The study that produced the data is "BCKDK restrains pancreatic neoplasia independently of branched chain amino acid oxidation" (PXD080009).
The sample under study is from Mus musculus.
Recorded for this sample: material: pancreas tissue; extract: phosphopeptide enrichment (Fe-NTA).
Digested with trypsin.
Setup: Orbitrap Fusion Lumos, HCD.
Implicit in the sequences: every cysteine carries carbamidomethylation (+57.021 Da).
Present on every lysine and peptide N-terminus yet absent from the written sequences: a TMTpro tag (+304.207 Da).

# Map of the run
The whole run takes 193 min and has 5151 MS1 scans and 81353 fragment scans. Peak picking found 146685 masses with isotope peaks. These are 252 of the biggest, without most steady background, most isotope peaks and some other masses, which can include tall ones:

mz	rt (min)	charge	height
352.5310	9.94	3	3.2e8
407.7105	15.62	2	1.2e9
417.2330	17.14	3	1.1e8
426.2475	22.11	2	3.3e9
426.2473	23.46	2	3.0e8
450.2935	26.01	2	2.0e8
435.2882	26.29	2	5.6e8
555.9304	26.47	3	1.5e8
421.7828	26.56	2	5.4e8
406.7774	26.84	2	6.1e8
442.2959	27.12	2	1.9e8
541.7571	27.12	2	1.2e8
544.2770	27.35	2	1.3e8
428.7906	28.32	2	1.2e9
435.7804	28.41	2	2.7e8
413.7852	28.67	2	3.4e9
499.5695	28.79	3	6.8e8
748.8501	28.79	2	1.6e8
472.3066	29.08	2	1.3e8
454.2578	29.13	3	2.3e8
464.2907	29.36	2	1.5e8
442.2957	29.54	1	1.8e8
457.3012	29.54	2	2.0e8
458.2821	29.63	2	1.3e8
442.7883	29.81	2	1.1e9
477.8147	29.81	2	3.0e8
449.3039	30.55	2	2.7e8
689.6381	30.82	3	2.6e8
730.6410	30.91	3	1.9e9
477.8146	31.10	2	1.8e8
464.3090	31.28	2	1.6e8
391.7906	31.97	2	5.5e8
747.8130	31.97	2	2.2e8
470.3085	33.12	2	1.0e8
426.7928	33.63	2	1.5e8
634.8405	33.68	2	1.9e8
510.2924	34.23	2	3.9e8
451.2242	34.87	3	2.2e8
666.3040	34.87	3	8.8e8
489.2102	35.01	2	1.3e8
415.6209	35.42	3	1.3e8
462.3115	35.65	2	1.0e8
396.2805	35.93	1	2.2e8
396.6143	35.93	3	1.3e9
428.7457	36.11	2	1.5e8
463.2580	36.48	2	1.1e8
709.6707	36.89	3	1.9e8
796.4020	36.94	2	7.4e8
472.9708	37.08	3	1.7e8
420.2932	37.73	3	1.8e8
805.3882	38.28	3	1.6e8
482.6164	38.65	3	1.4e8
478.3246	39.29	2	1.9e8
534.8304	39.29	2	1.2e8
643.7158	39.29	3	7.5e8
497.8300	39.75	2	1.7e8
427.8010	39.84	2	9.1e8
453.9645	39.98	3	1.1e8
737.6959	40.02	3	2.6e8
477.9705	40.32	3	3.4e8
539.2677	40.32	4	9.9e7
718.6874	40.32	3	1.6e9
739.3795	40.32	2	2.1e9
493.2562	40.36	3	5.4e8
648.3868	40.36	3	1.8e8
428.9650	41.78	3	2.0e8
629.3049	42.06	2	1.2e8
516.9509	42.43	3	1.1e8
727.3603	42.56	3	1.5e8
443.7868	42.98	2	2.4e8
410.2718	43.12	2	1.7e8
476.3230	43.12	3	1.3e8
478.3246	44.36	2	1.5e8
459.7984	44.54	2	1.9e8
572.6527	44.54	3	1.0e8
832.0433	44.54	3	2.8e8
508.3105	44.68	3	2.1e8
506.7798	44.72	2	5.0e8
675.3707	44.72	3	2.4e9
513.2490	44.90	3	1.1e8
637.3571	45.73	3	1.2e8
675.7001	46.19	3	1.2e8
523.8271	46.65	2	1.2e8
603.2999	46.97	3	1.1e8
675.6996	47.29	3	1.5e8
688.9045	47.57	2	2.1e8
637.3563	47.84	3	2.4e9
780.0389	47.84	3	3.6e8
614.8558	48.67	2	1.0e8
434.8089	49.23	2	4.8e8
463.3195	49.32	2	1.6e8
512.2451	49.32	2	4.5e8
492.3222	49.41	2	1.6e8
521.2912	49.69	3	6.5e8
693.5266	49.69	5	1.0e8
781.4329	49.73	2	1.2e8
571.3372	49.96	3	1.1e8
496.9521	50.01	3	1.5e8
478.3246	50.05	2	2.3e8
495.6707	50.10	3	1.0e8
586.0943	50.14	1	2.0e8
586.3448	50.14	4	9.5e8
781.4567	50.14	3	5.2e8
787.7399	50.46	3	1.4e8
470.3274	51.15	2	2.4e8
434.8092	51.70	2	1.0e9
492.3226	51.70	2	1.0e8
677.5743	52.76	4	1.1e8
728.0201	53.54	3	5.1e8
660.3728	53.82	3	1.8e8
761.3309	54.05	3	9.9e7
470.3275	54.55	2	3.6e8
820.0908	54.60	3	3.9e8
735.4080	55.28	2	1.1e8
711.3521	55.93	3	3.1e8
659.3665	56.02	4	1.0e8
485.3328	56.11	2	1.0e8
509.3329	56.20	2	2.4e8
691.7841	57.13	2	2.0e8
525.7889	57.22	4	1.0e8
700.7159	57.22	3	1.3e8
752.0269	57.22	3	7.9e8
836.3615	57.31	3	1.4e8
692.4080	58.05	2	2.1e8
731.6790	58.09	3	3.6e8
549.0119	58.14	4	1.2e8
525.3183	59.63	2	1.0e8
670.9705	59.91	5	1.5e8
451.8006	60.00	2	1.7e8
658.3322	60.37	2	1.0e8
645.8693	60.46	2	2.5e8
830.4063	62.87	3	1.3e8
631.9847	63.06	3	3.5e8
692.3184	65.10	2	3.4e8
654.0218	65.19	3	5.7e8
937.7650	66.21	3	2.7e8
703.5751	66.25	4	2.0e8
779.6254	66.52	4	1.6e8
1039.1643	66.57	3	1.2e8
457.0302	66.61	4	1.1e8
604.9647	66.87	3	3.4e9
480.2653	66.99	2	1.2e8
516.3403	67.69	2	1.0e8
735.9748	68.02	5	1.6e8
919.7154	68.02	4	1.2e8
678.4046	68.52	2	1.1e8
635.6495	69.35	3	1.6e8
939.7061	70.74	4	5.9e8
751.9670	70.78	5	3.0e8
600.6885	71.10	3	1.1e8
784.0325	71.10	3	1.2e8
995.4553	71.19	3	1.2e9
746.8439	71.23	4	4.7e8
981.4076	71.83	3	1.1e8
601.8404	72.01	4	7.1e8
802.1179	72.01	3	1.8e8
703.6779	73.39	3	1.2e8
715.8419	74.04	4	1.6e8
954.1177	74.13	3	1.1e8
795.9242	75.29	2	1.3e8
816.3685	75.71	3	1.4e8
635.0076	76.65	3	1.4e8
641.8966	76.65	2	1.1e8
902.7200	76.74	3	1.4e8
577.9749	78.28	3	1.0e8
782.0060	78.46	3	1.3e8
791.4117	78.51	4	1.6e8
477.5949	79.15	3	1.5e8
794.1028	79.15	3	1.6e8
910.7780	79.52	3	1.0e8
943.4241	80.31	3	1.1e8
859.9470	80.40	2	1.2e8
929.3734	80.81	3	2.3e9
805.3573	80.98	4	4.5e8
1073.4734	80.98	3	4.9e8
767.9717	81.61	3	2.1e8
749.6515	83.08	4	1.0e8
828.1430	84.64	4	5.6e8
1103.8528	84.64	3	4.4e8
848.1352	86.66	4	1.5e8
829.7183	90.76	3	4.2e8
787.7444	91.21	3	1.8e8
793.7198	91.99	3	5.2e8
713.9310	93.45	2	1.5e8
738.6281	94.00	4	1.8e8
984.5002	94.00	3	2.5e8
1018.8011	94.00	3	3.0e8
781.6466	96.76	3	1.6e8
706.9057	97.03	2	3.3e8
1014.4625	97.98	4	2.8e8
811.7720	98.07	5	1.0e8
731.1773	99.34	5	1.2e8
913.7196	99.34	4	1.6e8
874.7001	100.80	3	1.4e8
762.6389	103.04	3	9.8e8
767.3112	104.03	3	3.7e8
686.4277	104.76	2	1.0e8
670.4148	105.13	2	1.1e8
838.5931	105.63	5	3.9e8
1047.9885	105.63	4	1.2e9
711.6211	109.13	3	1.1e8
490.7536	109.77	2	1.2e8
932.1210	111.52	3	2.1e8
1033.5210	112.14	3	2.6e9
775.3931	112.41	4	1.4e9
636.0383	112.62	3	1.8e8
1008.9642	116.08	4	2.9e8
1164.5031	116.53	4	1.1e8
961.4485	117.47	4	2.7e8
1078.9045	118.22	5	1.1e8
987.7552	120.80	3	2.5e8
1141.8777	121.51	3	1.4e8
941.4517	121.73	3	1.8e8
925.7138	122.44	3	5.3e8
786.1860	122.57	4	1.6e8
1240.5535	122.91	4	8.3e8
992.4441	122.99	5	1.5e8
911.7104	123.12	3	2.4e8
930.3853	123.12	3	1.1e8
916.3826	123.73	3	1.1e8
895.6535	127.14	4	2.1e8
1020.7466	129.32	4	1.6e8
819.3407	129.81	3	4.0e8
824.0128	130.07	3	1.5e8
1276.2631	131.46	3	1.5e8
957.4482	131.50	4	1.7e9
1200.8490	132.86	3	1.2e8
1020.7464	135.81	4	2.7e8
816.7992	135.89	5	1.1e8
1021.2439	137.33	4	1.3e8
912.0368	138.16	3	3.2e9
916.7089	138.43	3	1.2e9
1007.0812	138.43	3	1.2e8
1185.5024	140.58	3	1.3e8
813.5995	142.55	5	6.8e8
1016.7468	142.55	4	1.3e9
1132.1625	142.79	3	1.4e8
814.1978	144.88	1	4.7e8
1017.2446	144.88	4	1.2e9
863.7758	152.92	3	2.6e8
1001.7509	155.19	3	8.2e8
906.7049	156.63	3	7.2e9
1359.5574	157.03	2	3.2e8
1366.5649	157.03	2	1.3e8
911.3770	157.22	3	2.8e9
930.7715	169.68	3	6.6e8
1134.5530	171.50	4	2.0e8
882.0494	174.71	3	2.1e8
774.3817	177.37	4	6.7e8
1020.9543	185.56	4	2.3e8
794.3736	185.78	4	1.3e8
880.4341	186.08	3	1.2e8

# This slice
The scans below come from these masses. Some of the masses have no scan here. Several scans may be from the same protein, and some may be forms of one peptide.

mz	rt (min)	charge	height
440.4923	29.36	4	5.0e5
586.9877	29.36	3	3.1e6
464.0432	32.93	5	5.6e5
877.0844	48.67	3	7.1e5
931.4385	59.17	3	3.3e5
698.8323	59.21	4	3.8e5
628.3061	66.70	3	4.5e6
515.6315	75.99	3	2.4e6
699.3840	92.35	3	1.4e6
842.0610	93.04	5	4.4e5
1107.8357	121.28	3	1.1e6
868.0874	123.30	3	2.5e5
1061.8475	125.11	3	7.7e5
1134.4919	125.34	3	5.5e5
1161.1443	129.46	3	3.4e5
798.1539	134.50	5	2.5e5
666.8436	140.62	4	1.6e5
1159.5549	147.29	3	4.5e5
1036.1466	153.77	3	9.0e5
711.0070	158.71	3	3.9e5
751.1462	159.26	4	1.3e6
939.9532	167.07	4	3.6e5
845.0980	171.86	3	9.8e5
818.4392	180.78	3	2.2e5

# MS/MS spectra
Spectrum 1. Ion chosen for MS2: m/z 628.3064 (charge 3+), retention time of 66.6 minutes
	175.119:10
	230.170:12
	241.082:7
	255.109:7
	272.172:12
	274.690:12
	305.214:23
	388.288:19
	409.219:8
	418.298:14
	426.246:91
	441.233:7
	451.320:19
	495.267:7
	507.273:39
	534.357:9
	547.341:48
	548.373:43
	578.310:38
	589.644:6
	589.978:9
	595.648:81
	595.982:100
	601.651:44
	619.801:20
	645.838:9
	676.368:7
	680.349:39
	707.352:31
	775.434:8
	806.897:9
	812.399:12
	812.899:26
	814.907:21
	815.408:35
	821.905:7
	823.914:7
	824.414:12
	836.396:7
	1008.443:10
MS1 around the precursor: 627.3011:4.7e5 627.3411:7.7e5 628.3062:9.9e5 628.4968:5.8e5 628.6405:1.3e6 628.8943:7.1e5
Peptide matches:
  LEPMETERS(ph)PGPR, firm, 99%
From: Zinc finger protein 263 (Znf263, Q8CF60)
Peak identities:
	175.119:10 = y1
	230.170:12 = unknown
	241.082:7 = unknown
	255.109:7 = unknown
	272.172:12 = y2
	274.690:12 = unknown
	305.214:23 = cleaved tag
	388.288:19 = unknown
	409.219:8 = y4-NH3
	418.298:14 = b1
	426.246:91 = y4
	441.233:7 = y8-H3PO4^2
	451.320:19 = unknown
	495.267:7 = y5-H3PO4
	507.273:39 = unknown
	534.357:9 = unknown
	547.341:48 = b2
	548.373:43 = unknown
	578.310:38 = unknown
	589.644:6 = unknown
	589.978:9 = unknown
	595.648:81 = prec-H3PO4^3
	595.982:100 = prec-H3PO4^3 isotope
	601.651:44 = unknown
	619.801:20 = y11-H3PO4^2
	645.838:9 = b8^2
	676.368:7 = unknown
	680.349:39 = b9-H3PO4^2
	707.352:31 = unknown
	775.434:8 = b4
	806.897:9 = unknown
	812.399:12 = unknown
	812.899:26 = unknown
	814.907:21 = unknown
	815.408:35 = unknown
	821.905:7 = unknown
	823.914:7 = unknown
	824.414:12 = unknown
	836.396:7 = unknown
	1008.443:10 = unknown

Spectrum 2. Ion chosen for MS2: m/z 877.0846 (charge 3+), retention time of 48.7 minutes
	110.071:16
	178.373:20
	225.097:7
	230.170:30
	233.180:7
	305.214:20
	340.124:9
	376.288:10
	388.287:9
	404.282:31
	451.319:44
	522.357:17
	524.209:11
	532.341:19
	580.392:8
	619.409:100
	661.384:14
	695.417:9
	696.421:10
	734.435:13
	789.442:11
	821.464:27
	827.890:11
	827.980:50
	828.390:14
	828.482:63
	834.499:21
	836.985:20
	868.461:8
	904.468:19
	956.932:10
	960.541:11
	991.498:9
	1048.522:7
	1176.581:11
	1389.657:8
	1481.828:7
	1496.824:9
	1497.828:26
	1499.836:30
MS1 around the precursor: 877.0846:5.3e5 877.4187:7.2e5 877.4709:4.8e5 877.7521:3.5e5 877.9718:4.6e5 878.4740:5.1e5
Peptide matches:
  VQEQDSGQSGS(ph)PSHSDPAK, tentative, 60%
  VQEQDSGQSGSPS(ph)HSDPAK, speculative, 20%
  VQEQDSGQS(ph)GSPSHSDPAK, speculative, 20%
From: Nuclear factor 1 B-type (Nfib, P97863)
Peak identities for the leading candidate:
	110.071:16 = imm. H
	178.373:20 = unknown
	225.097:7 = internal SH
	230.170:30 = unknown
	233.180:7 = unknown
	305.214:20 = cleaved tag
	340.124:9 = internal HSD
	376.288:10 = a1
	388.287:9 = unknown
	404.282:31 = b1
	451.319:44 = y1
	522.357:17 = y2
	524.209:11 = internal PSHSD
	532.341:19 = b2
	580.392:8 = unknown
	619.409:100 = y3
	661.384:14 = b3
	695.417:9 = unknown
	696.421:10 = unknown
	734.435:13 = y4
	789.442:11 = b4
	821.464:27 = y5
	827.890:11 = unknown
	827.980:50 = unknown
	828.390:14 = unknown
	828.482:63 = unknown
	834.499:21 = unknown
	836.985:20 = unknown
	868.461:8 = unknown
	904.468:19 = b5
	956.932:10 = b16-H3PO4^2
	960.541:11 = unknown
	991.498:9 = b6
	1048.522:7 = b7
	1176.581:11 = b8
	1389.657:8 = b11-H3PO4
	1481.828:7 = unknown
	1496.824:9 = unknown
	1497.828:26 = unknown
	1499.836:30 = unknown

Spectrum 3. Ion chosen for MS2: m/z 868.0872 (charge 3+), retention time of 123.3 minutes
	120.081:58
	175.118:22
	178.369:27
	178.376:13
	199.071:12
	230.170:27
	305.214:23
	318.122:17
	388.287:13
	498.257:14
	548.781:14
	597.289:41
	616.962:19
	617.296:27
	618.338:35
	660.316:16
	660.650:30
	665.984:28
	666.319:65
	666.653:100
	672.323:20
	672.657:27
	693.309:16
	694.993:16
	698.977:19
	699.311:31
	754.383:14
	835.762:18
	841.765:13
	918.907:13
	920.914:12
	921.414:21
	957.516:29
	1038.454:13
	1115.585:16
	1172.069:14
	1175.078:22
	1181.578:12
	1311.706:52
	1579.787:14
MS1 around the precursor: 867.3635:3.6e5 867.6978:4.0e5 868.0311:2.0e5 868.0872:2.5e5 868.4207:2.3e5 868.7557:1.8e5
Peptide matches:
  QGMSMRES(ph)PVSAPLEGLICR, good, 90%
From: Nuclear receptor corepressor 1 (Ncor1, Q60974)
Peak identities:
	120.081:58 = unknown
	175.118:22 = y1
	178.369:27 = unknown
	178.376:13 = unknown
	199.071:12 = unknown
	230.170:27 = unknown
	305.214:23 = cleaved tag
	318.122:17 = y2-NH3
	388.287:13 = unknown
	498.257:14 = b6^2
	548.781:14 = unknown
	597.289:41 = b8-H3PO4^2
	616.962:19 = unknown
	617.296:27 = unknown
	618.338:35 = y5
	660.316:16 = unknown
	660.650:30 = unknown
	665.984:28 = unknown
	666.319:65 = unknown
	666.653:100 = unknown
	672.323:20 = unknown
	672.657:27 = unknown
	693.309:16 = unknown
	694.993:16 = unknown
	698.977:19 = unknown
	699.311:31 = unknown
	754.383:14 = unknown
	835.762:18 = unknown
	841.765:13 = unknown
	918.907:13 = unknown
	920.914:12 = unknown
	921.414:21 = unknown
	957.516:29 = y8
	1038.454:13 = unknown
	1115.585:16 = y10
	1172.069:14 = unknown
	1175.078:22 = unknown
	1181.578:12 = unknown
	1311.706:52 = y12
	1579.787:14 = unknown

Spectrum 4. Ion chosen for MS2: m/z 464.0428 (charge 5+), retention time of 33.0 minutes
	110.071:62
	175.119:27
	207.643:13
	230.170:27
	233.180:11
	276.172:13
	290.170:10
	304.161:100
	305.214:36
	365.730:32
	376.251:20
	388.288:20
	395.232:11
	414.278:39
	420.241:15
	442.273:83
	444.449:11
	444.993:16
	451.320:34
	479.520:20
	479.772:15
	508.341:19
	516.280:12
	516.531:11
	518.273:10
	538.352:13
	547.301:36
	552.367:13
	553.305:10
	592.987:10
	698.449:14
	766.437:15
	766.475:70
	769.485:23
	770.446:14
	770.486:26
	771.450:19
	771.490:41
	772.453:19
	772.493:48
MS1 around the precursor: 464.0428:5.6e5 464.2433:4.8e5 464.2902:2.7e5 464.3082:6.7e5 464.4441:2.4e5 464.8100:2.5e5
Peptide matches:
  HHGKDS(ph)DKDER, firm, 98%
From: Ras-responsive element-binding protein 1 (Rreb1, Q3UH06)
Peak identities:
	110.071:62 = imm. H
	175.119:27 = y1
	207.643:13 = unknown
	230.170:27 = unknown
	233.180:11 = unknown
	276.172:13 = unknown
	290.170:10 = b2^2
	304.161:100 = y2
	305.214:36 = cleaved tag
	365.730:32 = unknown
	376.251:20 = unknown
	388.288:20 = unknown
	395.232:11 = b5^3
	414.278:39 = a1
	420.241:15 = unknown
	442.273:83 = b1
	444.449:11 = prec-H3PO4^5
	444.993:16 = unknown
	451.320:34 = unknown
	479.520:20 = unknown
	479.772:15 = unknown
	508.341:19 = unknown
	516.280:12 = unknown
	516.531:11 = unknown
	518.273:10 = y6-H3PO4^2
	538.352:13 = unknown
	547.301:36 = unknown
	552.367:13 = unknown
	553.305:10 = unknown
	592.987:10 = unknown
	698.449:14 = unknown
	766.437:15 = unknown
	766.475:70 = unknown
	769.485:23 = unknown
	770.446:14 = unknown
	770.486:26 = unknown
	771.450:19 = unknown
	771.490:41 = unknown
	772.453:19 = unknown
	772.493:48 = unknown

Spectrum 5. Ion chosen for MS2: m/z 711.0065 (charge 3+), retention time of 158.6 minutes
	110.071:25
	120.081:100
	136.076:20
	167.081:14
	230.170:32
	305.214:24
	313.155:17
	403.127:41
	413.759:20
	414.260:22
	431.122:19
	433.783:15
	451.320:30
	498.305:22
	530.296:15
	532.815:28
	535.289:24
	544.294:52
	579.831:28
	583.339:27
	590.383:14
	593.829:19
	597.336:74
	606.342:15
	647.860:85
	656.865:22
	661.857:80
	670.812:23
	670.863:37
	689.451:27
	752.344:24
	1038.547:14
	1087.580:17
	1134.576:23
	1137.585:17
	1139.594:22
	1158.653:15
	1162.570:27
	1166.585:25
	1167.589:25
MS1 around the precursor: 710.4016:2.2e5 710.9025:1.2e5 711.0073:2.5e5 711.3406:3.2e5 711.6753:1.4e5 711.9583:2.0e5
Peptide matches:
  SDSRSPGSISYLPS(ph)FF, speculative, 15%
  SDSRSPGSISY(ph)LPSFF, speculative, 10%
  SDSRSPGSIS(ph)YLPSFF, speculative, 10%
  SDSRS(ph)PGSISYLPSFF, speculative, 10%
From: Nuclear receptor corepressor 1 (Ncor1, Q60974), if the peptide is right
Peak identities for the leading candidate:
	110.071:25 = unknown
	120.081:100 = imm. F
	136.076:20 = imm. Y
	167.081:14 = unknown
	230.170:32 = unknown
	305.214:24 = cleaved tag
	313.155:17 = y2
	403.127:41 = unknown
	413.759:20 = unknown
	414.260:22 = unknown
	431.122:19 = unknown
	433.783:15 = unknown
	451.320:30 = unknown
	498.305:22 = unknown
	530.296:15 = unknown
	532.815:28 = unknown
	535.289:24 = unknown
	544.294:52 = unknown
	579.831:28 = unknown
	583.339:27 = unknown
	590.383:14 = unknown
	593.829:19 = unknown
	597.336:74 = unknown
	606.342:15 = unknown
	647.860:85 = unknown
	656.865:22 = unknown
	661.857:80 = unknown
	670.812:23 = unknown
	670.863:37 = unknown
	689.451:27 = unknown
	752.344:24 = unknown
	1038.547:14 = unknown
	1087.580:17 = unknown
	1134.576:23 = unknown
	1137.585:17 = unknown
	1139.594:22 = unknown
	1158.653:15 = unknown
	1162.570:27 = unknown
	1166.585:25 = unknown
	1167.589:25 = unknown

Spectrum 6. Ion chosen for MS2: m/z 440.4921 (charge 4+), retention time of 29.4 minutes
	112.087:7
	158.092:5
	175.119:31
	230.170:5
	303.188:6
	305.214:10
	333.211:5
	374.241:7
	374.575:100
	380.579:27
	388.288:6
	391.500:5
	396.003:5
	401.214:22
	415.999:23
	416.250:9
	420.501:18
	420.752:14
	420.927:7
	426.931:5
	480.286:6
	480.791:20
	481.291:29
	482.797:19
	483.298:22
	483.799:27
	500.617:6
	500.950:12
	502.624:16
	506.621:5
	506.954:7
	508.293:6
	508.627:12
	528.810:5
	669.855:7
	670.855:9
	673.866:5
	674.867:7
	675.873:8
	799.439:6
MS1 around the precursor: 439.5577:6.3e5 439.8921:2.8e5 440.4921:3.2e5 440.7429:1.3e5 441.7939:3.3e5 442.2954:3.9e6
Peptide matches:
  GSRPGKS(ph)PER, good, 90%
From: Nuclear receptor corepressor 1 (Ncor1, Q60974)
Peak identities:
	112.087:7 = imm. R-NH3
	158.092:5 = y1-NH3
	175.119:31 = y1
	230.170:5 = unknown
	303.188:6 = b3^2
	305.214:10 = cleaved tag
	333.211:5 = unknown
	374.241:7 = unknown
	374.575:100 = unknown
	380.579:27 = unknown
	388.288:6 = unknown
	391.500:5 = unknown
	396.003:5 = unknown
	401.214:22 = y3
	415.999:23 = prec-H3PO4^4
	416.250:9 = prec-H3PO4^4 isotope
	420.501:18 = unknown
	420.752:14 = unknown
	420.927:7 = unknown
	426.931:5 = unknown
	480.286:6 = y6-H3PO4^2
	480.791:20 = unknown
	481.291:29 = unknown
	482.797:19 = unknown
	483.298:22 = unknown
	483.799:27 = unknown
	500.617:6 = unknown
	500.950:12 = unknown
	502.624:16 = unknown
	506.621:5 = unknown
	506.954:7 = unknown
	508.293:6 = unknown
	508.627:12 = unknown
	528.810:5 = y7-H3PO4^2
	669.855:7 = unknown
	670.855:9 = unknown
	673.866:5 = unknown
	674.867:7 = unknown
	675.873:8 = unknown
	799.439:6 = unknown

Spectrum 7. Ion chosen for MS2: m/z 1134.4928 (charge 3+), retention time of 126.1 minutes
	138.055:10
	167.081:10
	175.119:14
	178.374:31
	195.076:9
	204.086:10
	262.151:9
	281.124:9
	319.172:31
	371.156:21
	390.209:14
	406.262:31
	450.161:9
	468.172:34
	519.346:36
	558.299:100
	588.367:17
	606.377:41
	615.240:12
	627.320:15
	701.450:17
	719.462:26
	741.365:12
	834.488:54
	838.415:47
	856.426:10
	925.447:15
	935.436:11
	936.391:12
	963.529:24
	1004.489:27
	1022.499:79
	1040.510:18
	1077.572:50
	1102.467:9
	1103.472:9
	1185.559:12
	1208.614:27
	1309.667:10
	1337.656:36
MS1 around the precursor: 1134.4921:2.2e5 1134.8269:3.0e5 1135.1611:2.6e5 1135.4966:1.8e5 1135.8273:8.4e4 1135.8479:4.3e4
Peptide matches:
  TISIDENMEPS(ph)PTGDFYPSPNS(ph)PAAGSR, good, 90%
  TISIDENMEPSPT(ph)GDFYPSPNS(ph)PAAGSR, speculative, 10%
From: Nuclear factor 1 B-type (Nfib, P97863)
Peak identities for the leading candidate:
	138.055:10 = unknown
	167.081:10 = unknown
	175.119:14 = y1
	178.374:31 = unknown
	195.076:9 = unknown
	204.086:10 = unknown
	262.151:9 = y2
	281.124:9 = unknown
	319.172:31 = y3
	371.156:21 = internal PTGD
	390.209:14 = y4
	406.262:31 = b1
	450.161:9 = unknown
	468.172:34 = unknown
	519.346:36 = b2
	558.299:100 = y6
	588.367:17 = b3-H2O
	606.377:41 = b3
	615.240:12 = unknown
	627.320:15 = y7-H3PO4
	701.450:17 = b4-H2O
	719.462:26 = b4
	741.365:12 = y8-H3PO4
	834.488:54 = b5
	838.415:47 = y9-H3PO4
	856.426:10 = unknown
	925.447:15 = y10-H3PO4
	935.436:11 = unknown
	936.391:12 = y9
	963.529:24 = b6
	1004.489:27 = unknown
	1022.499:79 = y11-H3PO4
	1040.510:18 = unknown
	1077.572:50 = b7
	1102.467:9 = y11-H2O
	1103.472:9 = y11-H2O isotope
	1185.559:12 = y12-H3PO4
	1208.614:27 = b8
	1309.667:10 = a9
	1337.656:36 = b9

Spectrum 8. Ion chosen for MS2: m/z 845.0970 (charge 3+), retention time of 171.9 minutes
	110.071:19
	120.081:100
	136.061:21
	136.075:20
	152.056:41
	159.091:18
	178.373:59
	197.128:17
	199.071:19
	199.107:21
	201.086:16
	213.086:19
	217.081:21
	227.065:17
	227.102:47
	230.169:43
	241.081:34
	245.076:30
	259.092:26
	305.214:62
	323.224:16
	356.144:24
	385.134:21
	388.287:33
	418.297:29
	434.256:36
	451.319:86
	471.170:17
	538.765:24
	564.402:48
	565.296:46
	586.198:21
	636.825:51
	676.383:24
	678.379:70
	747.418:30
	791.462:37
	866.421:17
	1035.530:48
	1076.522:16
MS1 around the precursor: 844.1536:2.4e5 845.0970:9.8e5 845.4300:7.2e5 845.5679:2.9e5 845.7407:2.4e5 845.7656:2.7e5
Peptide matches:
  LEEAMS(ph)ELTLTT(ph)SVLK, speculative, 25%
  LEEAMS(ph)ELTLT(ph)TSVLK, speculative, 25%
  LEEAMS(ph)ELTLTTS(ph)VLK, speculative, 25%
  LEEAMS(ph)ELT(ph)LTTSVLK, speculative, 10%
From: Tetratricopeptide repeat protein 7A (Ttc7a, Q8BGB2)
Peak identities for the leading candidate:
	110.071:19 = unknown
	120.081:100 = unknown
	136.061:21 = unknown
	136.075:20 = unknown
	152.056:41 = unknown
	159.091:18 = unknown
	178.373:59 = unknown
	197.128:17 = unknown
	199.071:19 = unknown
	199.107:21 = unknown
	201.086:16 = unknown
	213.086:19 = unknown
	217.081:21 = unknown
	227.065:17 = unknown
	227.102:47 = unknown
	230.169:43 = unknown
	241.081:34 = unknown
	245.076:30 = unknown
	259.092:26 = unknown
	305.214:62 = cleaved tag
	323.224:16 = unknown
	356.144:24 = unknown
	385.134:21 = unknown
	388.287:33 = unknown
	418.297:29 = b1
	434.256:36 = unknown
	451.319:86 = y1
	471.170:17 = unknown
	538.765:24 = unknown
	564.402:48 = y2
	565.296:46 = unknown
	586.198:21 = unknown
	636.825:51 = unknown
	676.383:24 = b3
	678.379:70 = unknown
	747.418:30 = b4
	791.462:37 = unknown
	866.421:17 = unknown
	1035.530:48 = unknown
	1076.522:16 = b7-H3PO4

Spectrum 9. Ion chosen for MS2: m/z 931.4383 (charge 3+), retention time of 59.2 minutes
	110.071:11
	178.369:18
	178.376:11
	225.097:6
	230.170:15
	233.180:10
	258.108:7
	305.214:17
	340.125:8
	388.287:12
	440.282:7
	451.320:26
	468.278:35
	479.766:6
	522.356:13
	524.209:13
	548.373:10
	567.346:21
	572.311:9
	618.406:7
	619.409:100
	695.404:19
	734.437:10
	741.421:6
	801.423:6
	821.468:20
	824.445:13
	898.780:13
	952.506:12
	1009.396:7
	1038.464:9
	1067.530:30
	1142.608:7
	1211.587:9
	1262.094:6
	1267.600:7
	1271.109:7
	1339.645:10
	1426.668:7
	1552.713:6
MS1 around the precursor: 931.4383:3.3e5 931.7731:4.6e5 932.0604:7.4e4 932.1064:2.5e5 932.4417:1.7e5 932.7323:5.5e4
Peptide matches:
  YVQEQDSGQSGS(ph)PSHSDPAK, good, 90%
  YVQEQDSGQS(ph)GSPSHSDPAK, speculative, 10%
From: Nuclear factor 1 B-type (Nfib, P97863)
Peak identities for the leading candidate:
	110.071:11 = imm. H
	178.369:18 = unknown
	178.376:11 = unknown
	225.097:6 = internal SH
	230.170:15 = unknown
	233.180:10 = unknown
	258.108:7 = internal QE
	305.214:17 = cleaved tag
	340.125:8 = internal HSD
	388.287:12 = unknown
	440.282:7 = a1
	451.320:26 = y1
	468.278:35 = b1
	479.766:6 = y6^2
	522.356:13 = y2
	524.209:13 = internal PSHSD
	548.373:10 = unknown
	567.346:21 = b2
	572.311:9 = unknown
	618.406:7 = unknown
	619.409:100 = y3
	695.404:19 = b3
	734.437:10 = y4
	741.421:6 = unknown
	801.423:6 = unknown
	821.468:20 = y5
	824.445:13 = b4
	898.780:13 = prec-H3PO4^3
	952.506:12 = b5
	1009.396:7 = unknown
	1038.464:9 = b17-H3PO4^2
	1067.530:30 = b6
	1142.608:7 = y8
	1211.587:9 = b8
	1262.094:6 = unknown
	1267.600:7 = unknown
	1271.109:7 = unknown
	1339.645:10 = b9
	1426.668:7 = b10
	1552.713:6 = b12-H3PO4

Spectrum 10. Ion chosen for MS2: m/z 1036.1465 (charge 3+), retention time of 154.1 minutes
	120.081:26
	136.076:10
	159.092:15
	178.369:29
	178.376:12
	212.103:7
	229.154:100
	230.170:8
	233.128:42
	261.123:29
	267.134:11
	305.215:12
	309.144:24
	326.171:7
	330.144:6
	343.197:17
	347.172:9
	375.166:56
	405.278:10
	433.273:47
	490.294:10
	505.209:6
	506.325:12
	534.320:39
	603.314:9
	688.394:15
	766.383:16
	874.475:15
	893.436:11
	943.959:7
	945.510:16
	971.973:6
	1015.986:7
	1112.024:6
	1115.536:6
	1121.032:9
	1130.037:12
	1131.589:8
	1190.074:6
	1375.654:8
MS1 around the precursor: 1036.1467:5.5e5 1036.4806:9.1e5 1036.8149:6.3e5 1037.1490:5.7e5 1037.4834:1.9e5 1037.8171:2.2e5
Peptide matches:
  QTPGWAWEDRPSS(ph)TGSTQFPYNPL, speculative, 35%
  QTPGWAWEDRPS(ph)STGSTQFPYNPL, speculative, 30%
  QTPGWAWEDRPSST(ph)GSTQFPYNPL, speculative, 15%
  QTPGWAWEDRPSSTGS(ph)TQFPYNPL, speculative, 10%
From: Nuclear receptor corepressor 1 (Ncor1, Q60974)
Peak identities for the leading candidate:
	120.081:26 = imm. F
	136.076:10 = imm. Y
	159.092:15 = imm. W
	178.369:29 = unknown
	178.376:12 = unknown
	212.103:7 = internal NP
	229.154:100 = y2
	230.170:8 = unknown
	233.128:42 = internal PY-CO
	261.123:29 = internal PY
	267.134:11 = unknown
	305.215:12 = cleaved tag
	309.144:24 = unknown
	326.171:7 = y3-NH3
	330.144:6 = unknown
	343.197:17 = y3
	347.172:9 = unknown
	375.166:56 = internal PYN
	405.278:10 = a1
	433.273:47 = b1
	490.294:10 = unknown
	505.209:6 = unknown
	506.325:12 = a2
	534.320:39 = b2
	603.314:9 = y5
	688.394:15 = b4
	766.383:16 = b10^2
	874.475:15 = b5
	893.436:11 = unknown
	943.959:7 = unknown
	945.510:16 = b6
	971.973:6 = b15-H3PO4^2
	1015.986:7 = unknown
	1112.024:6 = unknown
	1115.536:6 = unknown
	1121.032:9 = unknown
	1130.037:12 = b18-H3PO4^2
	1131.589:8 = b7
	1190.074:6 = unknown
	1375.654:8 = b9

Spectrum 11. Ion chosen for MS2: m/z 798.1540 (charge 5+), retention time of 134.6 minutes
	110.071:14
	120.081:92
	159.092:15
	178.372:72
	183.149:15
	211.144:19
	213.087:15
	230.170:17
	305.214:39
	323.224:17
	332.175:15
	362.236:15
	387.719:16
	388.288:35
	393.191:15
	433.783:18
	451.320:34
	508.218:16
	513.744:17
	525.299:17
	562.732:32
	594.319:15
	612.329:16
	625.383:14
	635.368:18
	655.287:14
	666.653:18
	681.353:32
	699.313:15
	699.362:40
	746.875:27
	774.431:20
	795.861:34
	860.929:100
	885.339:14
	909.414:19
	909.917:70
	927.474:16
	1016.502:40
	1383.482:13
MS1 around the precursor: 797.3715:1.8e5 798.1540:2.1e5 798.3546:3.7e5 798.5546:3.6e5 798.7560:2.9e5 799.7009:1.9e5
Peptide matches:
  GYSSLDQS(ph)PDEKPLVALDTDS(ph)DDDFDMSR, fair, 65%
  GYSSLDQS(ph)PDEKPLVALDT(ph)DSDDDFDMSR, speculative, 20%
From: Protein FAM219A (Fam219a, Q9D772)
Peak identities for the leading candidate:
	110.071:14 = unknown
	120.081:92 = imm. F
	159.092:15 = unknown
	178.372:72 = unknown
	183.149:15 = unknown
	211.144:19 = unknown
	213.087:15 = unknown
	230.170:17 = unknown
	305.214:39 = cleaved tag
	323.224:17 = unknown
	332.175:15 = unknown
	362.236:15 = b1
	387.719:16 = unknown
	388.288:35 = unknown
	393.191:15 = y3
	433.783:18 = unknown
	451.320:34 = unknown
	508.218:16 = y4
	513.744:17 = unknown
	525.299:17 = b2
	562.732:32 = unknown
	594.319:15 = b3-H2O
	612.329:16 = b3
	625.383:14 = unknown
	635.368:18 = unknown
	655.287:14 = y5
	666.653:18 = unknown
	681.353:32 = b4-H2O
	699.313:15 = unknown
	699.362:40 = b4
	746.875:27 = unknown
	774.431:20 = internal PDEK
	795.861:34 = unknown
	860.929:100 = unknown
	885.339:14 = y7
	909.414:19 = unknown
	909.917:70 = unknown
	927.474:16 = b6
	1016.502:40 = unknown
	1383.482:13 = unknown

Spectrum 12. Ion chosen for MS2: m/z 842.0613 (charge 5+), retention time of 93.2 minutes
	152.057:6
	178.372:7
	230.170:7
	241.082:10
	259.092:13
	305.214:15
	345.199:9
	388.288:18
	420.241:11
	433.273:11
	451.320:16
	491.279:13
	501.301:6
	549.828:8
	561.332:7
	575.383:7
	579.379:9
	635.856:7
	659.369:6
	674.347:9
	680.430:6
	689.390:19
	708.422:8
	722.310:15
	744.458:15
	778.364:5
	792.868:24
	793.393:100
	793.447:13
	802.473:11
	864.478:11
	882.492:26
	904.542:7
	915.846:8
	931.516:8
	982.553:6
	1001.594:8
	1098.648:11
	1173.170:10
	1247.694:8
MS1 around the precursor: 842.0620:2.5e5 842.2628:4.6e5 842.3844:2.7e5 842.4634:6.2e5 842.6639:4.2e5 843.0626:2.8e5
Peptide matches:
  QQQLEEEAAKPPEPEKPVS(ph)PPPVEQK, firm, 99%
From: Nuclear receptor corepressor 1 (Ncor1, Q60974)
Peak identities:
	152.057:6 = unknown
	178.372:7 = unknown
	230.170:7 = unknown
	241.082:10 = unknown
	259.092:13 = unknown
	305.214:15 = cleaved tag
	345.199:9 = unknown
	388.288:18 = unknown
	420.241:11 = unknown
	433.273:11 = b1
	451.320:16 = y1
	491.279:13 = unknown
	501.301:6 = y6^2
	549.828:8 = y7^2
	561.332:7 = b2
	575.383:7 = internal AAK
	579.379:9 = y2
	635.856:7 = unknown
	659.369:6 = unknown
	674.347:9 = y9-NH3^2
	680.430:6 = unknown
	689.390:19 = b3
	708.422:8 = y3
	722.310:15 = unknown
	744.458:15 = unknown
	778.364:5 = unknown
	792.868:24 = unknown
	793.393:100 = unknown
	793.447:13 = unknown
	802.473:11 = b4
	864.478:11 = unknown
	882.492:26 = b10^2
	904.542:7 = y5
	915.846:8 = b16^3
	931.516:8 = b5
	982.553:6 = internal PPEPEK
	1001.594:8 = y6
	1098.648:11 = y7
	1173.170:10 = y16-H3PO4^2
	1247.694:8 = unknown

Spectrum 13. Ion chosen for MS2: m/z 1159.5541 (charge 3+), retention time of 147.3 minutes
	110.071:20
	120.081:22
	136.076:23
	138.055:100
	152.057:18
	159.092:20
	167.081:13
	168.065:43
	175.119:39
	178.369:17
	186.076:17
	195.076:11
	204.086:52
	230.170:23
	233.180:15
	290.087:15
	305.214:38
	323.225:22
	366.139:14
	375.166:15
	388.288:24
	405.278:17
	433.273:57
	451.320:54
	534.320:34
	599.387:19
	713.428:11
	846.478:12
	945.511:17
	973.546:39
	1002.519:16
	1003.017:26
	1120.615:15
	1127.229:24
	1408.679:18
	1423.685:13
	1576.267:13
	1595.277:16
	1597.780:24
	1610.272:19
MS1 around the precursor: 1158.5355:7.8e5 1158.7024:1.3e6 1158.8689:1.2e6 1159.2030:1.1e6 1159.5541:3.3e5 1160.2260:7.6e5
Peptide matches:
  QTPGWAWEDRPSSTGS(ph)TQFPYNPLTIR, speculative, 25%
  QTPGWAWEDRPSS(ph)TGSTQFPYNPLTIR, speculative, 20%
  QTPGWAWEDRPS(ph)STGSTQFPYNPLTIR, speculative, 15%
  QTPGWAWEDRPSSTGST(ph)QFPYNPLTIR, speculative, 15%
From: Nuclear receptor corepressor 1 (Ncor1, Q60974), if the peptide is right
Peak identities for the leading candidate:
	110.071:20 = unknown
	120.081:22 = imm. F
	136.076:23 = imm. Y
	138.055:100 = unknown
	152.057:18 = unknown
	159.092:20 = imm. W
	167.081:13 = unknown
	168.065:43 = unknown
	175.119:39 = y1
	178.369:17 = unknown
	186.076:17 = unknown
	195.076:11 = unknown
	204.086:52 = unknown
	230.170:23 = unknown
	233.180:15 = unknown
	290.087:15 = unknown
	305.214:38 = cleaved tag
	323.225:22 = unknown
	366.139:14 = unknown
	375.166:15 = internal PYN
	388.288:24 = unknown
	405.278:17 = a1
	433.273:57 = b1
	451.320:54 = unknown
	534.320:34 = b2
	599.387:19 = y5
	713.428:11 = y6
	846.478:12 = unknown
	945.511:17 = b6
	973.546:39 = y8
	1002.519:16 = y18-H3PO4^2
	1003.017:26 = y18-H3PO4^2 isotope
	1120.615:15 = y9
	1127.229:24 = unknown
	1408.679:18 = unknown
	1423.685:13 = unknown
	1576.267:13 = unknown
	1595.277:16 = unknown
	1597.780:24 = unknown
	1610.272:19 = unknown

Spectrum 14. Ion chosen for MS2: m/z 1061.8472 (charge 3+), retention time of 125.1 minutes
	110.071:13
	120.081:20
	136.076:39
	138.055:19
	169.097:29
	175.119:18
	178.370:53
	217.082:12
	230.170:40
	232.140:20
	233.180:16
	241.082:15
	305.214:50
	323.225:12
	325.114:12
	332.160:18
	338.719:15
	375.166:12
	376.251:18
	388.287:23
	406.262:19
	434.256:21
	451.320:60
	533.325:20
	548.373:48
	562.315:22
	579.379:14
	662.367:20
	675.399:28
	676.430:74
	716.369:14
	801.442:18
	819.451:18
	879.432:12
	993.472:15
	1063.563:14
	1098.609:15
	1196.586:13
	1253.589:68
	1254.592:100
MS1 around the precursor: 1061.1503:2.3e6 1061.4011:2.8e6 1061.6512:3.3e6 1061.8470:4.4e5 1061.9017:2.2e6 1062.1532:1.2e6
Peptide matches:
  TSS(ph)ISGPLSPAYTGQVPYNYNQLEGR, speculative, 35%
  TSSIS(ph)GPLSPAYTGQVPYNYNQLEGR, speculative, 25%
  TS(ph)SISGPLSPAYTGQVPYNYNQLEGR, speculative, 25%
From: Isoform 2 of Spectrin beta chain, non-erythrocytic 1 (Sptbn1, Q62261-2)
Peak identities for the leading candidate:
	110.071:13 = unknown
	120.081:20 = unknown
	136.076:39 = imm. Y
	138.055:19 = unknown
	169.097:29 = unknown
	175.119:18 = y1
	178.370:53 = unknown
	217.082:12 = unknown
	230.170:40 = unknown
	232.140:20 = y2
	233.180:16 = unknown
	241.082:15 = unknown
	305.214:50 = cleaved tag
	323.225:12 = unknown
	325.114:12 = unknown
	332.160:18 = internal PAY
	338.719:15 = unknown
	375.166:12 = internal PYN
	376.251:18 = unknown
	388.287:23 = unknown
	406.262:19 = b1
	434.256:21 = unknown
	451.320:60 = unknown
	533.325:20 = unknown
	548.373:48 = unknown
	562.315:22 = b3-H3PO4
	579.379:14 = unknown
	662.367:20 = unknown
	675.399:28 = b4-H3PO4
	676.430:74 = unknown
	716.369:14 = y6
	801.442:18 = unknown
	819.451:18 = b6-H3PO4
	879.432:12 = y7
	993.472:15 = y8
	1063.563:14 = unknown
	1098.609:15 = unknown
	1196.586:13 = b9-H2O
	1253.589:68 = y10
	1254.592:100 = y10 isotope

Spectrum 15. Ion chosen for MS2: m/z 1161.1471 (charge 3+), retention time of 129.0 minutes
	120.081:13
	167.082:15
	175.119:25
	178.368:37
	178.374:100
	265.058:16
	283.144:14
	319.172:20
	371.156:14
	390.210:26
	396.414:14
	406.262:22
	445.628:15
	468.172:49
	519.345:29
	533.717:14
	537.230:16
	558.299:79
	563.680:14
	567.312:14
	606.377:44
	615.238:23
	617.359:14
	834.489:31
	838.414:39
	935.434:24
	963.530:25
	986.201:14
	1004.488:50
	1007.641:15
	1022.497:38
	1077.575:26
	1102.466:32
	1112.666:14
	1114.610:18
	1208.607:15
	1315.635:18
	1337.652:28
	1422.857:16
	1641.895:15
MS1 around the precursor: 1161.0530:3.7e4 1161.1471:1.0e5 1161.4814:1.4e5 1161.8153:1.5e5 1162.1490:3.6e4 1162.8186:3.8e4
Peptide matches:
  TISIDENMEPS(ph)PTGDFY(ph)PSPNS(ph)PAAGSR, speculative, 35%
  TISIDENMEPS(ph)PTGDFYPS(ph)PNS(ph)PAAGSR, speculative, 25%
  TISIDENMEPS(ph)PT(ph)GDFYPSPNS(ph)PAAGSR, speculative, 25%
From: Nuclear factor 1 B-type (Nfib, P97863)
Peak identities for the leading candidate:
	120.081:13 = imm. F
	167.082:15 = unknown
	175.119:25 = y1
	178.368:37 = unknown
	178.374:100 = unknown
	265.058:16 = internal PS(ph)
	283.144:14 = unknown
	319.172:20 = y3
	371.156:14 = internal PTGD
	390.210:26 = y4
	396.414:14 = unknown
	406.262:22 = b1
	445.628:15 = unknown
	468.172:49 = unknown
	519.345:29 = b2
	533.717:14 = unknown
	537.230:16 = unknown
	558.299:79 = y6
	563.680:14 = unknown
	567.312:14 = unknown
	606.377:44 = b3
	615.238:23 = unknown
	617.359:14 = unknown
	834.489:31 = b5
	838.414:39 = y9-H3PO4
	935.434:24 = unknown
	963.530:25 = b6
	986.201:14 = unknown
	1004.488:50 = unknown
	1007.641:15 = unknown
	1022.497:38 = y11-H3PO4
	1077.575:26 = b7
	1102.466:32 = y11-H2O
	1112.666:14 = unknown
	1114.610:18 = unknown
	1208.607:15 = b8
	1315.635:18 = unknown
	1337.652:28 = b9
	1422.857:16 = unknown
	1641.895:15 = unknown

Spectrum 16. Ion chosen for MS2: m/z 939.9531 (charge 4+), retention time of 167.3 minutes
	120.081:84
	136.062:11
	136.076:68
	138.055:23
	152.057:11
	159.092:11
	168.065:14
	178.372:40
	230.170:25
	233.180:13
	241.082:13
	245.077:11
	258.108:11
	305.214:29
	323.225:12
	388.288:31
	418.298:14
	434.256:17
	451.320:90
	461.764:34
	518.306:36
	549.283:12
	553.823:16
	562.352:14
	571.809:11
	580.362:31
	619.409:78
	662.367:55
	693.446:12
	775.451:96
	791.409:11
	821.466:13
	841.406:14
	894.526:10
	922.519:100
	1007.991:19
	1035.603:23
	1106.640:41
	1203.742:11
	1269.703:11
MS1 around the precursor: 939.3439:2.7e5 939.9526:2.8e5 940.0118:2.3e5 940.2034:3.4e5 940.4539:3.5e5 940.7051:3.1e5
Peptide matches:
  ELDLFLAYYVQEQDSGQSGS(ph)PSHSDPAK, tentative, 40%
  ELDLFLAYYVQEQDS(ph)GQSGSPSHSDPAK, speculative, 20%
  ELDLFLAYYVQEQDSGQS(ph)GSPSHSDPAK, speculative, 20%
  ELDLFLAYY(ph)VQEQDSGQSGSPSHSDPAK, speculative, 5%
From: Nuclear factor 1 B-type (Nfib, P97863)
Peak identities for the leading candidate:
	120.081:84 = imm. F
	136.062:11 = unknown
	136.076:68 = imm. Y
	138.055:23 = unknown
	152.057:11 = unknown
	159.092:11 = unknown
	168.065:14 = unknown
	178.372:40 = unknown
	230.170:25 = unknown
	233.180:13 = unknown
	241.082:13 = unknown
	245.077:11 = unknown
	258.108:11 = internal QE
	305.214:29 = cleaved tag
	323.225:12 = unknown
	388.288:31 = unknown
	418.298:14 = unknown
	434.256:17 = b1
	451.320:90 = y1
	461.764:34 = unknown
	518.306:36 = unknown
	549.283:12 = unknown
	553.823:16 = unknown
	562.352:14 = unknown
	571.809:11 = y8^2
	580.362:31 = unknown
	619.409:78 = y3
	662.367:55 = b3
	693.446:12 = unknown
	775.451:96 = b4
	791.409:11 = unknown
	821.466:13 = y5
	841.406:14 = unknown
	894.526:10 = a5
	922.519:100 = b5
	1007.991:19 = unknown
	1035.603:23 = b6
	1106.640:41 = b7
	1203.742:11 = unknown
	1269.703:11 = b8

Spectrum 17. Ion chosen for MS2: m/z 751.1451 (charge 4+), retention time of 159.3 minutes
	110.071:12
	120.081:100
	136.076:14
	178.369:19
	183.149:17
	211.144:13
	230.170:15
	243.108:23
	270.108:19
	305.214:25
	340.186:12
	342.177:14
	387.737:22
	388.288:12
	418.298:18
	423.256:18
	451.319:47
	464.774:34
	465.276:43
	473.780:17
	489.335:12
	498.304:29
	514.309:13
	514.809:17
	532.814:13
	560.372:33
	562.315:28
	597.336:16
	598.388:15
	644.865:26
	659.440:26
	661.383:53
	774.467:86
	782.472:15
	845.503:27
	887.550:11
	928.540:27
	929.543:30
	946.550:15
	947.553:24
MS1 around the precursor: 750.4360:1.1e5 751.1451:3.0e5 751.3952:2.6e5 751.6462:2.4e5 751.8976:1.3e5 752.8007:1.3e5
Peptide matches:
  GAEVLLEEPLPLETAGES(ph)PSFK, fair, 80%
  GAEVLLEEPLPLET(ph)AGESPSFK, speculative, 5%
From: Zinc finger protein 263 (Znf263, Q8CF60)
Peak identities for the leading candidate:
	110.071:12 = unknown
	120.081:100 = imm. F
	136.076:14 = unknown
	178.369:19 = unknown
	183.149:17 = unknown
	211.144:13 = unknown
	230.170:15 = unknown
	243.108:23 = unknown
	270.108:19 = unknown
	305.214:25 = cleaved tag
	340.186:12 = internal EPL
	342.177:14 = unknown
	387.737:22 = unknown
	388.288:12 = unknown
	418.298:18 = unknown
	423.256:18 = unknown
	451.319:47 = y1
	464.774:34 = unknown
	465.276:43 = unknown
	473.780:17 = unknown
	489.335:12 = unknown
	498.304:29 = unknown
	514.309:13 = unknown
	514.809:17 = unknown
	532.814:13 = unknown
	560.372:33 = unknown
	562.315:28 = b3
	597.336:16 = unknown
	598.388:15 = y2
	644.865:26 = unknown
	659.440:26 = unknown
	661.383:53 = b4
	774.467:86 = b5
	782.472:15 = y4
	845.503:27 = unknown
	887.550:11 = b6
	928.540:27 = unknown
	929.543:30 = unknown
	946.550:15 = unknown
	947.553:24 = unknown

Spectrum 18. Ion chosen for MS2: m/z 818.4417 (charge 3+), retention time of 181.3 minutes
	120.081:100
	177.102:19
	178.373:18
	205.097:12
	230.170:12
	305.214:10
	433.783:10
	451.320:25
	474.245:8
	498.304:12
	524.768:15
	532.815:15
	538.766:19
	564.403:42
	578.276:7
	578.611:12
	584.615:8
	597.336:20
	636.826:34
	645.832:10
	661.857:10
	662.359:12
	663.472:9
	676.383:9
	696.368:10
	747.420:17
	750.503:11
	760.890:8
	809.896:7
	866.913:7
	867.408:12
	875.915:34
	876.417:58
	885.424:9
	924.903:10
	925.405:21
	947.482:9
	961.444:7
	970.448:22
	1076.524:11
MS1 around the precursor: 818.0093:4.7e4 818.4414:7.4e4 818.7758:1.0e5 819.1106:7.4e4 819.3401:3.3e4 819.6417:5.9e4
Peptide matches:
  LEEAMS(ph)ELTLTTSVLK, firm, 99%
From: Tetratricopeptide repeat protein 7A (Ttc7a, Q8BGB2)
Peak identities:
	120.081:100 = unknown
	177.102:19 = unknown
	178.373:18 = unknown
	205.097:12 = unknown
	230.170:12 = unknown
	305.214:10 = cleaved tag
	433.783:10 = unknown
	451.320:25 = y1
	474.245:8 = unknown
	498.304:12 = unknown
	524.768:15 = unknown
	532.815:15 = unknown
	538.766:19 = unknown
	564.403:42 = y2
	578.276:7 = unknown
	578.611:12 = unknown
	584.615:8 = unknown
	597.336:20 = unknown
	636.826:34 = unknown
	645.832:10 = unknown
	661.857:10 = unknown
	662.359:12 = unknown
	663.472:9 = y3
	676.383:9 = b3
	696.368:10 = unknown
	747.420:17 = b4
	750.503:11 = y4
	760.890:8 = unknown
	809.896:7 = unknown
	866.913:7 = unknown
	867.408:12 = unknown
	875.915:34 = unknown
	876.417:58 = unknown
	885.424:9 = unknown
	924.903:10 = unknown
	925.405:21 = unknown
	947.482:9 = b6-H3PO4
	961.444:7 = unknown
	970.448:22 = unknown
	1076.524:11 = b7-H3PO4

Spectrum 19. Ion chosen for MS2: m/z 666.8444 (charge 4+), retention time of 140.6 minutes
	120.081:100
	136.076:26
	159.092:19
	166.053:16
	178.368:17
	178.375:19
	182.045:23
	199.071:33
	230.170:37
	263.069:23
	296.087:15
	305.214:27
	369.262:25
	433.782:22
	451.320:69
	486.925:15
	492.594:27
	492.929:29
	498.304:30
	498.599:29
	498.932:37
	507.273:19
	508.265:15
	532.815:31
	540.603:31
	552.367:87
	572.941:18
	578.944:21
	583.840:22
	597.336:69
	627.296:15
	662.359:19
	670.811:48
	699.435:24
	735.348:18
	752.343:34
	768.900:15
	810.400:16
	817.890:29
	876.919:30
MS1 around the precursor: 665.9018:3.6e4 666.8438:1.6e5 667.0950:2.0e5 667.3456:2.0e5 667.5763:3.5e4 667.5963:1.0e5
Peptide matches:
  SDSRS(ph)PGSISYLPSFFTK, tentative, 40%
  SDSRSPGSIS(ph)YLPSFFTK, speculative, 20%
  SDSRSPGS(ph)ISYLPSFFTK, speculative, 15%
  SDS(ph)RSPGSISYLPSFFTK, speculative, 10%
From: Nuclear receptor corepressor 1 (Ncor1, Q60974)
Peak identities for the leading candidate:
	120.081:100 = imm. F
	136.076:26 = imm. Y
	159.092:19 = unknown
	166.053:16 = unknown
	178.368:17 = unknown
	178.375:19 = unknown
	182.045:23 = unknown
	199.071:33 = unknown
	230.170:37 = unknown
	263.069:23 = unknown
	296.087:15 = unknown
	305.214:27 = cleaved tag
	369.262:25 = unknown
	433.782:22 = unknown
	451.320:69 = y1
	486.925:15 = unknown
	492.594:27 = unknown
	492.929:29 = unknown
	498.304:30 = unknown
	498.599:29 = unknown
	498.932:37 = unknown
	507.273:19 = b2
	508.265:15 = unknown
	532.815:31 = unknown
	540.603:31 = unknown
	552.367:87 = y2
	572.941:18 = unknown
	578.944:21 = unknown
	583.840:22 = unknown
	597.336:69 = unknown
	627.296:15 = b9-H2O^2
	662.359:19 = unknown
	670.811:48 = b10-H2O^2
	699.435:24 = y3
	735.348:18 = unknown
	752.343:34 = b11-H2O^2
	768.900:15 = b12-H3PO4^2
	810.400:16 = unknown
	817.890:29 = b12^2
	876.919:30 = unknown

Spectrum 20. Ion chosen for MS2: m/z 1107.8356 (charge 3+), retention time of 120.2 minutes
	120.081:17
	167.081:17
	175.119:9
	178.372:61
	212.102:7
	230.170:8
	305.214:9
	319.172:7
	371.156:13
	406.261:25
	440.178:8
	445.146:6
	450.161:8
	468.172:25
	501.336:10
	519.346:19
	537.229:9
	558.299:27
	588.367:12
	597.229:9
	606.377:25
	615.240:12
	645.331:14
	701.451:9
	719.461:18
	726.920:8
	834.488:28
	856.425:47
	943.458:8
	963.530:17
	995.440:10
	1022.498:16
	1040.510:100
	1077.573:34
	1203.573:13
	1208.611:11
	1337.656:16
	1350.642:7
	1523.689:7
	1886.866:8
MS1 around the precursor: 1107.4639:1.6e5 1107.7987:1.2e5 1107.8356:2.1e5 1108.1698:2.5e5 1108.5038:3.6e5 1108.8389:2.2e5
Against scan 7, this peptide measures about 79.97 Da lighter. Shared peaks include that scan's b5, b6, b7, b8, b9, y1, y3 and y6. Moved by the same mass: scan 7's y9 to 856.425.
Peptide matches:
  TISIDENMEPS(ph)PTGDFYPSPNSPAAGSR, good, 85%
  TISIDENMEPSPT(ph)GDFYPSPNSPAAGSR, speculative, 10%
From: Nuclear factor 1 B-type (Nfib, P97863)
Peak identities for the leading candidate:
	120.081:17 = imm. F
	167.081:17 = unknown
	175.119:9 = y1
	178.372:61 = unknown
	212.102:7 = internal PN
	230.170:8 = unknown
	305.214:9 = cleaved tag
	319.172:7 = y3
	371.156:13 = internal PTGD
	406.261:25 = b1
	440.178:8 = unknown
	445.146:6 = unknown
	450.161:8 = unknown
	468.172:25 = unknown
	501.336:10 = b2-H2O
	519.346:19 = b2
	537.229:9 = unknown
	558.299:27 = y6
	588.367:12 = b3-H2O
	597.229:9 = unknown
	606.377:25 = b3
	615.240:12 = unknown
	645.331:14 = y7
	701.451:9 = b4-H2O
	719.461:18 = b4
	726.920:8 = unknown
	834.488:28 = b5
	856.425:47 = y9
	943.458:8 = y10
	963.530:17 = b6
	995.440:10 = unknown
	1022.498:16 = y11-H2O
	1040.510:100 = y11
	1077.573:34 = b7
	1203.573:13 = y12
	1208.611:11 = b8
	1337.656:16 = b9
	1350.642:7 = y13
	1523.689:7 = unknown
	1886.866:8 = y19-H3PO4

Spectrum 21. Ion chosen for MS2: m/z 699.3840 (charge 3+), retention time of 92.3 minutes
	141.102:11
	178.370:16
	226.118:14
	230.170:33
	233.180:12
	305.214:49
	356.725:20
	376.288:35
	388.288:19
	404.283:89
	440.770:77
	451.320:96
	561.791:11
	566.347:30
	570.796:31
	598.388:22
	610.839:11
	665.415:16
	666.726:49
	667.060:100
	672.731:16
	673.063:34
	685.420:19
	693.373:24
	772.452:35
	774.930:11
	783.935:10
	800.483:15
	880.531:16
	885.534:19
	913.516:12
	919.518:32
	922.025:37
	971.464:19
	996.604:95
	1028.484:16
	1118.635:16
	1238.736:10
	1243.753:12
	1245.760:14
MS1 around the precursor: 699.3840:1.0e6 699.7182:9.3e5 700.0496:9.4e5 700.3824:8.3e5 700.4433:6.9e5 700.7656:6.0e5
Peptide matches:
  PGPRVS(ph)PENLVDK, firm, 99%
From: Nuclear receptor corepressor 1 (Ncor1, Q60974)
Peak identities:
	141.102:11 = unknown
	178.370:16 = unknown
	226.118:14 = unknown
	230.170:33 = unknown
	233.180:12 = unknown
	305.214:49 = cleaved tag
	356.725:20 = b4^2
	376.288:35 = unknown
	388.288:19 = unknown
	404.283:89 = unknown
	440.770:77 = b6-H3PO4^2
	451.320:96 = y1
	561.791:11 = unknown
	566.347:30 = y2
	570.796:31 = unknown
	598.388:22 = unknown
	610.839:11 = b9-H3PO4^2
	665.415:16 = y3
	666.726:49 = prec-H3PO4^3
	667.060:100 = prec-H3PO4^3 isotope
	672.731:16 = unknown
	673.063:34 = unknown
	685.420:19 = unknown
	693.373:24 = unknown
	772.452:35 = unknown
	774.930:11 = unknown
	783.935:10 = unknown
	800.483:15 = unknown
	880.531:16 = b6-H3PO4
	885.534:19 = unknown
	913.516:12 = unknown
	919.518:32 = unknown
	922.025:37 = unknown
	971.464:19 = unknown
	996.604:95 = unknown
	1028.484:16 = unknown
	1118.635:16 = y7
	1238.736:10 = unknown
	1243.753:12 = unknown
	1245.760:14 = unknown

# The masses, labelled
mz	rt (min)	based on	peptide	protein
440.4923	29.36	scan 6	GSRPGKS(ph)PER	Ncor1
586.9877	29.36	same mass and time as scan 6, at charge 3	GSRPGKS(ph)PER	Ncor1
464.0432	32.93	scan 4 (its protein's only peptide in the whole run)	HHGKDS(ph)DKDER	Rreb1 (rests on one peptide)
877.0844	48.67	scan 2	VQEQDSGQSGS(ph)PSHSDPAK (site uncertain)	Nfib
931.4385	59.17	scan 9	YVQEQDSGQSGS(ph)PSHSDPAK (site uncertain)	Nfib
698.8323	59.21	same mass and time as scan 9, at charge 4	YVQEQDSGQSGS(ph)PSHSDPAK (site uncertain)	Nfib
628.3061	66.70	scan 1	LEPMETERS(ph)PGPR	Znf263
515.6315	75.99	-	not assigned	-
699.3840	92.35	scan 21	PGPRVS(ph)PENLVDK	Ncor1
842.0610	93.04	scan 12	QQQLEEEAAKPPEPEKPVS(ph)PPPVEQK	Ncor1
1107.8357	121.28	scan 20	TISIDENMEPS(ph)PTGDFYPSPNSPAAGSR (site uncertain)	Nfib
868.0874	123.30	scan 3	QGMSMRES(ph)PVSAPLEGLICR	Ncor1
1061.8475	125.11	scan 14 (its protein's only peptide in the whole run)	TSS(ph)ISGPLSPAYTGQVPYNYNQLEGR (site uncertain)	Sptbn1 (rests on one peptide)
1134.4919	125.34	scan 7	TISIDENMEPS(ph)PTGDFYPSPNS(ph)PAAGSR (site uncertain)	Nfib
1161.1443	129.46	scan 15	TISIDENMEPS(ph)PTGDFY(ph)PSPNS(ph)PAAGSR (site uncertain)	Nfib
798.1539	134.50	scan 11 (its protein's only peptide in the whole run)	GYSSLDQS(ph)PDEKPLVALDTDS(ph)DDDFDMSR (site uncertain)	Fam219a (rests on one peptide)
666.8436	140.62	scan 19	SDSRS(ph)PGSISYLPSFFTK (site uncertain)	Ncor1
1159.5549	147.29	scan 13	QTPGWAWEDRPSSTGS(ph)TQFPYNPLTIR (only a guess)	Ncor1, if the peptide is right
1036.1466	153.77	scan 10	QTPGWAWEDRPSS(ph)TGSTQFPYNPL (site uncertain)	Ncor1
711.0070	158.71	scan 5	SDSRSPGSISYLPS(ph)FF (only a guess)	Ncor1, if the peptide is right
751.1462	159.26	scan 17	GAEVLLEEPLPLETAGES(ph)PSFK (site uncertain)	Znf263
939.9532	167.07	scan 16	ELDLFLAYYVQEQDSGQSGS(ph)PSHSDPAK (site uncertain)	Nfib
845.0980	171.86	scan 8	LEEAMS(ph)ELTLTT(ph)SVLK (site uncertain)	Ttc7a
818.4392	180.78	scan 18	LEEAMS(ph)ELTLTTSVLK	Ttc7a

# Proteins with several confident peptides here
- Scans 1 and 17: 2 peptides of Zinc finger protein 263 (Znf263, Q8CF60). These scans cover residues 138-172 of its 680 residues.
- Scans 2, 7, 9, 15, 16 and 20: 4 peptides of Nuclear factor 1 B-type (Nfib, P97863). These scans cover residues 175-202 and 274-301 of its 570 residues.
- Scans 3, 6, 10, 12, 19 and 21: 6 peptides of Nuclear receptor corepressor 1 (Ncor1, Q60974). These scans cover residues 206-231, 1267-1286, 2129-2141, 2144-2153, 2194-2211 and 2378-2401 of its 2453 residues. Scans 5 and 13 may belong here too.